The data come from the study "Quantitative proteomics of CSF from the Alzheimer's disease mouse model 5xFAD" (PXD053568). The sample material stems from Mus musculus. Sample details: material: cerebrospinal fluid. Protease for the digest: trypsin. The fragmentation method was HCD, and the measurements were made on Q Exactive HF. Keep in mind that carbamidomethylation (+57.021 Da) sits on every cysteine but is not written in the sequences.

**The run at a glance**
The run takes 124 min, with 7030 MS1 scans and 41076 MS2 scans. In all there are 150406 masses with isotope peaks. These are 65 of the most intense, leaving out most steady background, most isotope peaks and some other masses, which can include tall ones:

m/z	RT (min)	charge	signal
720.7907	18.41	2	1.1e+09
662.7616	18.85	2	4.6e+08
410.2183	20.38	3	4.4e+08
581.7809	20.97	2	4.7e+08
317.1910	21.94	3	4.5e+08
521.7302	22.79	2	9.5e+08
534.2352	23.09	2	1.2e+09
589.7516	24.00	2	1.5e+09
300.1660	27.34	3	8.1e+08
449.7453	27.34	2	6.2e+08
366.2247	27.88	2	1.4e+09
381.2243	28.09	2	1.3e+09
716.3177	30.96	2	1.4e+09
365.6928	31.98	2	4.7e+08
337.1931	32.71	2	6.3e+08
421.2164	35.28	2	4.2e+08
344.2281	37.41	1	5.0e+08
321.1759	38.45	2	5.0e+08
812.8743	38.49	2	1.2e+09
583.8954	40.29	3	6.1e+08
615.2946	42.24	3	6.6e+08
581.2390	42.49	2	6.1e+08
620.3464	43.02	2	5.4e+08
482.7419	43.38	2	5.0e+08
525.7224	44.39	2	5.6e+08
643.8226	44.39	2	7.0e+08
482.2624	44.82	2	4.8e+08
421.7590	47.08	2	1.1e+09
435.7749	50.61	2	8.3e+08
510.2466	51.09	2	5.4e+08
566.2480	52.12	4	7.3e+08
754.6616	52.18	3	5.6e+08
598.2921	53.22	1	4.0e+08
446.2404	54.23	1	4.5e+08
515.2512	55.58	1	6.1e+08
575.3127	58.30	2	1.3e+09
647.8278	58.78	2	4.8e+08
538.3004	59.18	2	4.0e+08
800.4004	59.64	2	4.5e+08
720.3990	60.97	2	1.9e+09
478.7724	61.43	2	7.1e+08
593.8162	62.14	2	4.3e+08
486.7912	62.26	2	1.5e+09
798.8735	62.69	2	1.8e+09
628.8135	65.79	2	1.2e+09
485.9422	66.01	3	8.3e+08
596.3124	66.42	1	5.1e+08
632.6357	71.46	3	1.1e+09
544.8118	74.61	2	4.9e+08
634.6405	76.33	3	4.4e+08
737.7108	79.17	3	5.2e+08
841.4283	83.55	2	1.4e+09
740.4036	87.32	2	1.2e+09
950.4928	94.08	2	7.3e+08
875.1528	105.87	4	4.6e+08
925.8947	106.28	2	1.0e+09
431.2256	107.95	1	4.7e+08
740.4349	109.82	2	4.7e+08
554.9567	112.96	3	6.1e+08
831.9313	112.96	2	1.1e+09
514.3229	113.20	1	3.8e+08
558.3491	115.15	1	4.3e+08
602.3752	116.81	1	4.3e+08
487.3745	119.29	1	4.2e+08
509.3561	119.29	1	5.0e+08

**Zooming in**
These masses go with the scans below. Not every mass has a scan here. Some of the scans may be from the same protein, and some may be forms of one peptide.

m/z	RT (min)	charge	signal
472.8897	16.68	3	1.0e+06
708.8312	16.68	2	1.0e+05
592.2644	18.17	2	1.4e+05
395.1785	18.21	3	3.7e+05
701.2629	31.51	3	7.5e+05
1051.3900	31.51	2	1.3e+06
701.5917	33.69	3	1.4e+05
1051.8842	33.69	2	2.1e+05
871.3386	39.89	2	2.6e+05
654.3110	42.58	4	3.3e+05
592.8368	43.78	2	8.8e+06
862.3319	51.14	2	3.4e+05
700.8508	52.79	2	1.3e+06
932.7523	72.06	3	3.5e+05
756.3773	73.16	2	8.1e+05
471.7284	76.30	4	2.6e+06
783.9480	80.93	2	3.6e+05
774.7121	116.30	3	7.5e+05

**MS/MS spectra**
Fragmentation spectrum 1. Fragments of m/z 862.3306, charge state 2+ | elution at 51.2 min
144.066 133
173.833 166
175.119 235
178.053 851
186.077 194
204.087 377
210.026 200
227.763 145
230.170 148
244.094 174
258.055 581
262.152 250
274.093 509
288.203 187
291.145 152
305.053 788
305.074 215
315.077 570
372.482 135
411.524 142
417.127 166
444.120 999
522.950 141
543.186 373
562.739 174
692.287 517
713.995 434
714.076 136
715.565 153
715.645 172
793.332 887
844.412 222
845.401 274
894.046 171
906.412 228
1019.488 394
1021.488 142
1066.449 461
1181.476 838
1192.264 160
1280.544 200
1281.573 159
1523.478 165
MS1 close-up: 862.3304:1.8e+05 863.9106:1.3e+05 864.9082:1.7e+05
Identified fragments:
* 175.119 = y1 +R
* 262.152 = y2 +S
* 692.287 = y6
* 793.332 = y7 +T
* 906.412 = y8 +I
* 1066.449 = y9 +C
* 1181.476 = y10 +D
* 1280.544 = y11 +V
* 258.055 = b2 +CN(-17.03)
* 315.077 = b3 +G
* 444.120 = b4 +E
* 543.186 = b5 +V
Ranked matches:
1. CN(-17.03)GEVDCITGEDESR: leaning, 75%
Protein: Complement factor I (Cfi, Q61129), if the peptide is right

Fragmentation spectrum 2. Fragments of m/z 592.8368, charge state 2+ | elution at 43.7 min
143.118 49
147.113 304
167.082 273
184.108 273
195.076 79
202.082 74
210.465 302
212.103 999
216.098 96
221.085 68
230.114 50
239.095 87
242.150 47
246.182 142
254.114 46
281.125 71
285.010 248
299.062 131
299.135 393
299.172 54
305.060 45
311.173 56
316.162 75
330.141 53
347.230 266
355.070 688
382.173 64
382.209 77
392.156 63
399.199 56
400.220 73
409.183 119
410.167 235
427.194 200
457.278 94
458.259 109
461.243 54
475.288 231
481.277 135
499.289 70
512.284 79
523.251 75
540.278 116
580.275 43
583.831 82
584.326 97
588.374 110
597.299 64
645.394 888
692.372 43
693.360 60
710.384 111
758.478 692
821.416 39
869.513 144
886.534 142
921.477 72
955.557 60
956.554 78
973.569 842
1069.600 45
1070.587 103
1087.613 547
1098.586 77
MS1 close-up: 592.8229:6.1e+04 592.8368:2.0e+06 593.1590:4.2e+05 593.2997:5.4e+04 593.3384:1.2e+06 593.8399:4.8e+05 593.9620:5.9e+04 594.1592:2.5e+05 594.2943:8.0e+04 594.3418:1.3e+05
Identified fragments:
* 147.113 = y1 +K
* 246.182 = y2 +V
* 347.230 = y3 +T
* 475.288 = y4 +Q
* 588.374 = y5 +I
* 645.394 = y6 +G
* 758.478 = y7 +L
* 886.534 = y8 +Q
* 973.569 = y9 +S
* 1087.613 = y10 +N
* 212.103 = b2 +PN
* 299.135 = b3 +S
* 427.194 = b4 +Q
* 540.278 = b5 +L
* 597.299 = b6 +G
* 710.384 = b7 +I
* 457.278 = y4-H2O
* 458.259 = y4-NH3
* 869.513 = y8-NH3
* 955.557 = y9-H2O
* 1069.600 = y10-H2O
* 1070.587 = y10-NH3
* 195.076 = b2-NH3
* 281.125 = b3-H2O
* 409.183 = b4-H2O
* 410.167 = b4-NH3
* 523.251 = b5-NH3
* 580.275 = b6-NH3
* 692.372 = b7-H2O
* 693.360 = b7-NH3
* 821.416 = b8-NH3
* 921.477 = b9-H2O
* 184.108 = a2
* 399.199 = a4
* 512.284 = a5
* 583.831 = parent-H2O++
* 584.326 = parent-NH3++
* 202.082 = internal NS
* 216.098 = internal SQ
* 230.114 = internal QT
* 242.150 = internal QL
* 299.172 = internal QLG
* 330.141 = internal NSQ
* 400.220 = internal GIQT
Ranked matches:
1. PNSQLGIQTVK: confident, 99%
Protein: Complement factor I (Cfi, Q61129)

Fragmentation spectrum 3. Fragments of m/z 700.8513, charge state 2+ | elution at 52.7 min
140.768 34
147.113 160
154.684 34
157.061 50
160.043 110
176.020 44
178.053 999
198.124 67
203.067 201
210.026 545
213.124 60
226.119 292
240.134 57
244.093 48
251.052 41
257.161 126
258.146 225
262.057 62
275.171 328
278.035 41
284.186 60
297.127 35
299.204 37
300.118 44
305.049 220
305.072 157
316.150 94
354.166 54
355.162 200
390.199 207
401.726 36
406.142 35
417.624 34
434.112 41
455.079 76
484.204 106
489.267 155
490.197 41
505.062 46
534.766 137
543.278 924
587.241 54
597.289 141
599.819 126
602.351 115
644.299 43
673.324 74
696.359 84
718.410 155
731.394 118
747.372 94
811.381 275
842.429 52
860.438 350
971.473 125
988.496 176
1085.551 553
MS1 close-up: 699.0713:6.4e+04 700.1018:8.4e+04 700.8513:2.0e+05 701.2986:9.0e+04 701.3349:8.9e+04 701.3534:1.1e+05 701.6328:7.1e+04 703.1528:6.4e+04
Identified fragments:
* 147.113 = y1 +K
* 275.171 = y2 +Q
* 390.199 = y3 +D
* 489.267 = y4 +V
* 602.351 = y5 +L
* 731.394 = y6 +E
* 860.438 = y7 +E
* 988.496 = y8 +Q
* 1085.551 = y9 +P
* 543.278 = y9++
* 599.819 = y10++ +L
* 203.067 = b2 +SD
* 316.150 = b3 +L
* 257.161 = y2-H2O
* 258.146 = y2-NH3
* 842.429 = y7-H2O
* 971.473 = y8-NH3
* 534.766 = y9-NH3++
* 198.124 = internal PQ-CO
* 226.119 = internal PQ
* 244.093 = internal DQ
* 355.162 = internal PQE
* 484.204 = internal PQEE
* 597.289 = internal PQEEL
* 696.359 = internal PQEELV
Ranked matches:
1. SDLPQEELVDQK: confident, 99%
Protein: Complement factor I (Cfi, Q61129)

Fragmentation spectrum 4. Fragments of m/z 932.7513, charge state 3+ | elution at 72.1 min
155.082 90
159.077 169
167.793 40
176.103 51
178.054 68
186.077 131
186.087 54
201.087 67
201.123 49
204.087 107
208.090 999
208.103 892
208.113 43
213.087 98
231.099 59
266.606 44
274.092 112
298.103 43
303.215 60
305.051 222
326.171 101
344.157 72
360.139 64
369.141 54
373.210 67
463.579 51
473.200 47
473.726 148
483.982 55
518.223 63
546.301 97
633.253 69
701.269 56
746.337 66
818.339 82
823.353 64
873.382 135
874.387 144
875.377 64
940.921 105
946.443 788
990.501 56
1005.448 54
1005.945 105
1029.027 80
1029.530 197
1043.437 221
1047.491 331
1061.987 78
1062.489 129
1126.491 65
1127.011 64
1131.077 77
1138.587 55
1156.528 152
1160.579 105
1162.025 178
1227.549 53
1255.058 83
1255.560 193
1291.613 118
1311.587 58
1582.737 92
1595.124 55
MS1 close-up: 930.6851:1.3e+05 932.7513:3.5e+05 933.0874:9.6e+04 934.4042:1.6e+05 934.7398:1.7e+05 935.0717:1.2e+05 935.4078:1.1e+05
Identified fragments:
* 303.215 = y2 +RK
* 546.301 = y4 +NE
* 946.443 = y8
* 473.726 = y8++
* 1047.491 = y9 +T
* 1160.579 = y10 +L
* 1291.613 = y11 +M
* 940.921 = y16++
* 1005.448 = y17++ +E
* 1061.987 = y18++ +I
* 1162.025 = y20++ +AE
* 1255.058 = y22++ +GE
* 159.077 = b2 +SA
* 344.157 = b4 +QG
* 473.200 = b5 +E
* 360.139 = internal ETE
* 1005.945 = y17++ iso1
* 1062.489 = y18++ iso1
* 1255.560 = y22++ iso1
Ranked matches:
1. SAQGEAEIETEETEMLTPGMDNERK at M+1: confident, 99%
Protein: Complement factor I (Cfi, Q61129)

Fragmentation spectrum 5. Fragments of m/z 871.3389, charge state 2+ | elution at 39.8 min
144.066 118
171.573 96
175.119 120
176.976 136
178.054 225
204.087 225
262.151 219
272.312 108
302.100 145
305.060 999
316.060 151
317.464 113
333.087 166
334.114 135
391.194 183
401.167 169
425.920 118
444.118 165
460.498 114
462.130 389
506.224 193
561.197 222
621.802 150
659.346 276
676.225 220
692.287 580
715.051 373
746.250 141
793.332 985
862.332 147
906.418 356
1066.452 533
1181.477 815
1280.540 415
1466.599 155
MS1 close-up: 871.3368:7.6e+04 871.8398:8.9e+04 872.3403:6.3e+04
Identified fragments:
* 175.119 = y1 +R
* 262.151 = y2 +S
* 391.194 = y3 +E
* 506.224 = y4 +D
* 692.287 = y6 +GE
* 793.332 = y7 +T
* 906.418 = y8 +I
* 1066.452 = y9 +C
* 1181.477 = y10 +D
* 1280.540 = y11 +V
* 1466.599 = y13 +GE
* 333.087 = b3 +CN(+0.98)G
* 462.130 = b4 +E
* 561.197 = b5 +V
* 676.225 = b6 +D
* 316.060 = b3-NH3
* 444.118 = b4-H2O
* 862.332 = parent-H2O++
* 302.100 = internal N(+0.98)GE
* 401.167 = internal N(+0.98)GEV
Ranked matches:
1. CN(+0.98)GEVDCITGEDESR: confident, 99%
Protein: Complement factor I (Cfi, Q61129)

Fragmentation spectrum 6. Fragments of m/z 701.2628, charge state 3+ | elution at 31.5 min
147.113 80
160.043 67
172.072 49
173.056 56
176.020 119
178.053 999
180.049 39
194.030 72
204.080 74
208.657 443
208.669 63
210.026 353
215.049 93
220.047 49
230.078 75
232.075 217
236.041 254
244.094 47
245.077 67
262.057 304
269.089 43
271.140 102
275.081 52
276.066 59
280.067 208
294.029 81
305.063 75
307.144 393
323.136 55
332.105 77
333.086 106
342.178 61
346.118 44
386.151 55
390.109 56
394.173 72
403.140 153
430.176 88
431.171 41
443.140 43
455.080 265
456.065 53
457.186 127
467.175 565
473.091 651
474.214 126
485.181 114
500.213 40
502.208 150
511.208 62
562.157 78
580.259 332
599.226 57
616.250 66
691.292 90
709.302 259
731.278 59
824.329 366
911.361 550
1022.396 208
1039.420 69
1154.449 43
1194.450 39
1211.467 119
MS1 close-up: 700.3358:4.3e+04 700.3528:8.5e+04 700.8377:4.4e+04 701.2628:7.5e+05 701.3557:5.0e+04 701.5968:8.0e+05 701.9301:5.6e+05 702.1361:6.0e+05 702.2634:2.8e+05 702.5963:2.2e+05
Identified fragments:
* 147.113 = y1 +K
* 307.144 = y2 +C
* 467.175 = y3 +C
* 580.259 = y4 +L
* 709.302 = y5 +E
* 824.329 = y6 +D
* 911.361 = y7 +S
* 1039.420 = y8 +Q
* 1154.449 = y9 +D
* 1211.467 = y10 +G
* 232.075 = b2 +AC
* 346.118 = b3 +N
* 403.140 = b4 +G
* 502.208 = b5 +V
* 616.250 = b6 +N
* 731.278 = b7 +D
* 691.292 = y5-H2O
* 1022.396 = y8-NH3
* 511.208 = y8-H2O++
* 1194.450 = y10-NH3
* 485.181 = b5-NH3
* 599.226 = b6-NH3
* 204.080 = a2
* 474.214 = a5
* 172.072 = internal NG
* 173.056 = internal GD
* 230.078 = internal ND
* 244.094 = internal DQ
* 245.077 = internal DE
* 271.140 = internal NGV
* 275.081 = internal CN
* 276.066 = internal DC
* 332.105 = internal CNG
* 333.086 = internal DCG
* 390.109 = internal NDC
* 431.171 = internal CNGV
Ranked matches:
1. ACNGVNDCGDQSDELCCK: confident, 99%
Protein: Complement factor I (Cfi, Q61129)

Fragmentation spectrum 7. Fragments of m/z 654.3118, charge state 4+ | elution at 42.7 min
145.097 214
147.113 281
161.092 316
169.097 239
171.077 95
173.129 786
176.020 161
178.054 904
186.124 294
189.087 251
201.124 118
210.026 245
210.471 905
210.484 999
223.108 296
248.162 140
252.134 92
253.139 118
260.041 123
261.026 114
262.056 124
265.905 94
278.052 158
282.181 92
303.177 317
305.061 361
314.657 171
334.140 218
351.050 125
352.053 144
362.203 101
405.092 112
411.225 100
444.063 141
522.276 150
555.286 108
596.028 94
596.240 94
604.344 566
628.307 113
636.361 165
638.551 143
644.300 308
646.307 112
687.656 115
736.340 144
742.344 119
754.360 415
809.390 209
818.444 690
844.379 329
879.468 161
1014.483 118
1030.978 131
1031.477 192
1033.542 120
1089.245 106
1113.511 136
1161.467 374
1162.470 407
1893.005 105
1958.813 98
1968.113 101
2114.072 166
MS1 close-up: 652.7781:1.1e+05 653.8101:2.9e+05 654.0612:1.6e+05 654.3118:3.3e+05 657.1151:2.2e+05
Identified fragments: no ion series assigned
Ranked matches: no reliable match

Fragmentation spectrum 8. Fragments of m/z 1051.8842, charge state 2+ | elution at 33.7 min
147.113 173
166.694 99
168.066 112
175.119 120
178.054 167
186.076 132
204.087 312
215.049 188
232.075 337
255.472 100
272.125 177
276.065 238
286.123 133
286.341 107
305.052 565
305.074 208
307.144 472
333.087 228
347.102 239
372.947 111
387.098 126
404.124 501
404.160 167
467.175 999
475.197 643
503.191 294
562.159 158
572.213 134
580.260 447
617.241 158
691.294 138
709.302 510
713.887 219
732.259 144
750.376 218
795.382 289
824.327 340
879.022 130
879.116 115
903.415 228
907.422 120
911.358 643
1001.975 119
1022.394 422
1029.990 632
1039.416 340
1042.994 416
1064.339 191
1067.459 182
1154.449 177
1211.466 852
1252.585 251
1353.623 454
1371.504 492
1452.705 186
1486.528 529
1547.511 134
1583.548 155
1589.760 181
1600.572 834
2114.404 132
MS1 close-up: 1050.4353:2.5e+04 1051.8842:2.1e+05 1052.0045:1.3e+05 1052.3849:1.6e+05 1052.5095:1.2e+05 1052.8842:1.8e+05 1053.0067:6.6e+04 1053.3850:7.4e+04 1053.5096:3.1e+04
Against scan 6, the neutral mass is about 0.99 Da heavier. Shared peaks include scan 6's y3, y4, y5, y6, y7, y8, y9 and y10. Shifted by that mass: scan 6's b3 to 347.102, b4 to 404.124, b5 to 503.191, b6 to 617.241, b7 to 732.259.
Identified fragments:
* 147.113 = y1 +K
* 307.144 = y2 +C
* 467.175 = y3 +C
* 580.260 = y4 +L
* 709.302 = y5 +E
* 824.327 = y6 +D
* 911.358 = y7 +S
* 1039.416 = y8 +Q
* 1154.449 = y9 +D
* 1211.466 = y10 +G
* 1371.504 = y11 +C
* 1486.528 = y12 +D
* 1600.572 = y13 +N
* 232.075 = b2 +AC
* 347.102 = b3 +N(+0.98)
* 404.124 = b4 +G
* 503.191 = b5 +V
* 617.241 = b6 +N
* 732.259 = b7 +D
* 1064.339 = b10 +CGD
* 691.294 = y5-H2O
* 1022.394 = y8-NH3
* 1583.548 = y13-NH3
* 387.098 = b4-NH3
* 475.197 = a5
* 272.125 = internal N(+0.98)GV
* 276.065 = internal CN(+0.98)
* 333.087 = internal CN(+0.98)G
Ranked matches:
1. ACN(+0.98)GVNDCGDQSDELCCK: confident, 99%
Protein: Complement factor I (Cfi, Q61129)

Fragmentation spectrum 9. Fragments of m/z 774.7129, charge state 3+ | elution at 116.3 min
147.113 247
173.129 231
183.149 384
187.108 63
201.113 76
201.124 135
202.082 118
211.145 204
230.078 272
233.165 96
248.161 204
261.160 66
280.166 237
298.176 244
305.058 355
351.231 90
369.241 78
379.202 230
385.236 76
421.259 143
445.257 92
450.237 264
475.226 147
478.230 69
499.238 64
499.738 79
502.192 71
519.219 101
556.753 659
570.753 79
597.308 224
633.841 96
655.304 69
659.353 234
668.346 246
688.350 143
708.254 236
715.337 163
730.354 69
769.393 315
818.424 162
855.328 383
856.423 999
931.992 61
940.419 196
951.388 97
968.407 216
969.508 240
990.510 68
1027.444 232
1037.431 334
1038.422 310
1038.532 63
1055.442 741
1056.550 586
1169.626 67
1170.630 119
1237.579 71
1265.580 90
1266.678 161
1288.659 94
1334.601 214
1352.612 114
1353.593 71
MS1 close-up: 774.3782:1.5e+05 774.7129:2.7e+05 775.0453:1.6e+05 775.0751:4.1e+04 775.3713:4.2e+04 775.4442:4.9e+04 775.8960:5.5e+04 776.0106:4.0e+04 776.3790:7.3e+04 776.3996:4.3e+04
Identified fragments: no ion series assigned
Ranked matches: not identified

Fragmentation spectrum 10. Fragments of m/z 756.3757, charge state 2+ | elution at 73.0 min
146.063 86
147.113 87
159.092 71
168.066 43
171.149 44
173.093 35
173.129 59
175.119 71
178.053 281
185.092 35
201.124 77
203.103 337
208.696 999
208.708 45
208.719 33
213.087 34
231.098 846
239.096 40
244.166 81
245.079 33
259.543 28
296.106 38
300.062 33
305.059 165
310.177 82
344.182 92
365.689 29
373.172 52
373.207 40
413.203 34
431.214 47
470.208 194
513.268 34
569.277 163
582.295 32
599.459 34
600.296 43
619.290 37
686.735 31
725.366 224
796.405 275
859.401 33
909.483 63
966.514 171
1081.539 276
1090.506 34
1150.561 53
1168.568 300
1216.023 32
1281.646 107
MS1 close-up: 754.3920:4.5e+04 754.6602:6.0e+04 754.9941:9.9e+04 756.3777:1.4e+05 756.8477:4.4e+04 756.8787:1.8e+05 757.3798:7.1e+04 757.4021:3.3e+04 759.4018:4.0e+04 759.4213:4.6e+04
Identified fragments:
* 147.113 = y1 +K
* 310.177 = y2 +Y
* 470.208 = y3 +C
* 569.277 = y4 +V
* 725.366 = y6 +GV
* 796.405 = y7 +A
* 909.483 = y8 +L
* 966.514 = y9 +G
* 1081.539 = y10 +N(+0.98)
* 1168.568 = y11 +S
* 1281.646 = y12 +L
* 231.098 = b2 +TE
* 344.182 = b3 +L
* 431.214 = b4 +S
* 1150.561 = y11-H2O
* 213.087 = b2-H2O
* 413.203 = b4-H2O
* 203.103 = a2
* 173.129 = internal LS-CO
* 201.124 = internal LS
* 373.172 = internal LSN(+0.98)G
Ranked matches:
1. TELSN(+0.98)GLAGVVCYK: confident, 99%
Protein: Complement factor I (Cfi, Q61129)

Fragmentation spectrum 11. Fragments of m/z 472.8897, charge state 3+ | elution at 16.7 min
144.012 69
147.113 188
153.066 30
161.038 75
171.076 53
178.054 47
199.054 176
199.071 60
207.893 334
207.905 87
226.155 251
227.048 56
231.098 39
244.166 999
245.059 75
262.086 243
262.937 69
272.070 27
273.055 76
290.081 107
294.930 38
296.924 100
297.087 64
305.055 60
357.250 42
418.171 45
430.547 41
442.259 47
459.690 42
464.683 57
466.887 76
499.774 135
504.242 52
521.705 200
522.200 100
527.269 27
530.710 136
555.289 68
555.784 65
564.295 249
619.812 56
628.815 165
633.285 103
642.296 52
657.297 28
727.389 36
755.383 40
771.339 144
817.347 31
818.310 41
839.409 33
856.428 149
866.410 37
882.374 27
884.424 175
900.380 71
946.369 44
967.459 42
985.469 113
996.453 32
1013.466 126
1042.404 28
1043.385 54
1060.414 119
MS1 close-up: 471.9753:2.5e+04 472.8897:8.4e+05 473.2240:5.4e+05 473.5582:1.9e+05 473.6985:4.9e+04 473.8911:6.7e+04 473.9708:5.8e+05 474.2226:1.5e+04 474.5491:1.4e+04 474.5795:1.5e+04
Identified fragments:
* 147.113 = y1 +K
* 244.166 = y2 +P
* 357.250 = y3 +I
* 442.259 = y7++
* 499.774 = y8++ +D
* 564.295 = y9++ +E
* 628.815 = y10++ +E
* 290.081 = b2 +CE
* 818.310 = b6
* 946.369 = b7 +Q
* 1060.414 = b8 +N
* 530.710 = b8++
* 226.155 = y2-H2O
* 555.289 = y9-H2O++
* 555.784 = y9-NH3++
* 619.812 = y10-H2O++
* 272.070 = b2-H2O
* 464.683 = b7-H2O++
* 1042.404 = b8-H2O
* 1043.385 = b8-NH3
* 521.705 = b8-H2O++
* 522.200 = b8-NH3++
* 262.086 = a2
* 466.887 = parent-H2O+++
* 527.269 = internal RQQN
Ranked matches:
1. CEEDRQQNIPK: confident, 99%
Protein: Complement factor I (Cfi, Q61129)

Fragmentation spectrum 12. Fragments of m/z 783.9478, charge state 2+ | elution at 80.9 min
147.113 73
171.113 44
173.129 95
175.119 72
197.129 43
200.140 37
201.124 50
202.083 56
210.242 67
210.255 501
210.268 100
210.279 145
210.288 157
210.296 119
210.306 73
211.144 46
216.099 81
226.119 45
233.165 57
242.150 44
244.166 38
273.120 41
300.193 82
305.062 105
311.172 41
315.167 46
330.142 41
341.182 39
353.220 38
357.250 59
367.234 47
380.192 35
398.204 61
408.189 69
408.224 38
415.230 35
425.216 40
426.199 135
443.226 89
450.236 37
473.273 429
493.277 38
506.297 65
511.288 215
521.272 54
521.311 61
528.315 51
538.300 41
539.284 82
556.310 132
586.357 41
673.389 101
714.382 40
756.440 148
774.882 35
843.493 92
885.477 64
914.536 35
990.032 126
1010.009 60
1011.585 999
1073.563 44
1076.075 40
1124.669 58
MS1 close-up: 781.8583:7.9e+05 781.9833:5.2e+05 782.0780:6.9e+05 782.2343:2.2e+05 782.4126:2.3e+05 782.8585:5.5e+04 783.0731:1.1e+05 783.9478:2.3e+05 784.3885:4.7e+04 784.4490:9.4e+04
Identified fragments:
* 147.113 = y1 +K
* 473.273 = y5
* 586.357 = y6 +L
* 673.389 = y7 +S
* 843.493 = y9 +GI
* 914.536 = y10 +A
* 1011.585 = y11 +P
* 506.297 = y11++
* 1124.669 = y12 +L
* 171.113 = b2 +LG
* 242.150 = b3 +A
* 443.226 = b5 +SN
* 556.310 = b6 +L
* 200.140 = y2-H2O
* 201.124 = y2-NH3
* 311.172 = b4-H2O
* 425.216 = b5-H2O
* 426.199 = b5-NH3
* 538.300 = b6-H2O
* 539.284 = b6-NH3
* 415.230 = a5
* 528.315 = a6
* 202.083 = internal SN
* 211.144 = internal LP
* 216.099 = internal GAS
* 226.119 = internal PAG
* 273.120 = internal ASN
* 315.167 = internal SNL
* 330.142 = internal GASN
Ranked matches:
1. LGASNLPAGISLPASAK: confident, 99%
Protein: Amino acid transporter heavy chain SLC3A2 (Slc3a2, P10852)

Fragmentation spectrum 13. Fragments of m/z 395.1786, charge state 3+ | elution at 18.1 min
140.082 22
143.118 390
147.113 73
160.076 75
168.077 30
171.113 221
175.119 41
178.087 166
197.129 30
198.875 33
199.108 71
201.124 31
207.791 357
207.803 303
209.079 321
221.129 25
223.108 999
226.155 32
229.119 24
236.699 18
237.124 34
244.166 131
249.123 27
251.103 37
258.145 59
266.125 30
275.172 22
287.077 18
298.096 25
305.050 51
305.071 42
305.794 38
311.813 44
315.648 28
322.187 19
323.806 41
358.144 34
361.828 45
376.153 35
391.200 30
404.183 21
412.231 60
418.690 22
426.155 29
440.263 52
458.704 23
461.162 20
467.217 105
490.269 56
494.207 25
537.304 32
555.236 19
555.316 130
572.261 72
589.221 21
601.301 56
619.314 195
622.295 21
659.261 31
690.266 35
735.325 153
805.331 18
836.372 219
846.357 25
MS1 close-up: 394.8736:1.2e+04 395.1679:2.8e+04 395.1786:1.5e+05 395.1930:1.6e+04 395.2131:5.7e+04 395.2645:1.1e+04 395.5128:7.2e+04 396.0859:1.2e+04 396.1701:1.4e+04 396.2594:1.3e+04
Identified fragments:
* 147.113 = y1 +K
* 275.172 = y2 +Q
* 412.231 = y3 +H
* 572.261 = y4 +C
* 735.325 = y5 +Y
* 836.372 = y6 +T
* 418.690 = y6++
* 467.217 = y7++ +P
* 311.813 = y7+++
* 251.103 = b2 +SY
* 258.145 = y2-NH3
* 555.236 = y4-NH3
* 458.704 = y7-NH3++
* 223.108 = a2
* 426.155 = internal CHQ
* 461.162 = internal YCH
* 589.221 = internal YCHQ
* 659.261 = internal PTYCH
Ranked matches:
1. SYPTYCHQK: confident, 99%
Protein: Complement factor I (Cfi, Q61129)

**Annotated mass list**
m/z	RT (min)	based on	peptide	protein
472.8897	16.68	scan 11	CEEDRQQNIPK	Cfi
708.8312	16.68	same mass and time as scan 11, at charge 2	CEEDRQQNIPK	Cfi
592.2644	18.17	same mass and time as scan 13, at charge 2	SYPTYCHQK	Cfi
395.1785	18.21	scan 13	SYPTYCHQK	Cfi
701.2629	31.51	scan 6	ACNGVNDCGDQSDELCCK	Cfi
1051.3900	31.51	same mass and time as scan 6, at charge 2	ACNGVNDCGDQSDELCCK	Cfi
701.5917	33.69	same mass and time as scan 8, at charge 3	ACN(+0.98)GVNDCGDQSDELCCK	Cfi
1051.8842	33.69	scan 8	ACN(+0.98)GVNDCGDQSDELCCK	Cfi
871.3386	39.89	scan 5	CN(+0.98)GEVDCITGEDESR	Cfi
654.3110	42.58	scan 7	unlabelled	-
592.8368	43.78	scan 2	PNSQLGIQTVK	Cfi
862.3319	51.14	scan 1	CN(-17.03)GEVDCITGEDESR (uncertain)	Cfi, if the peptide is right
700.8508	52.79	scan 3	SDLPQEELVDQK	Cfi
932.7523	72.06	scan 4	SAQGEAEIETEETEMLTPGMDNERK at M+1	Cfi
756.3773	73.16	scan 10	TELSN(+0.98)GLAGVVCYK	Cfi
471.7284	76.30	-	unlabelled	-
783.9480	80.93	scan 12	LGASNLPAGISLPASAK	Slc3a2
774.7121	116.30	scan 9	unlabelled	-

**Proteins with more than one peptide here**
- Scans 2, 3, 4, 5, 6, 8, 10, 11 and 13: 8 peptides of Complement factor I (Cfi, Q61129). These scans cover residues 24-35, 84-92, 208-221, 245-262, 283-308, 313-337 and 423-433 of its 603 residues. Scan 1 may belong here too.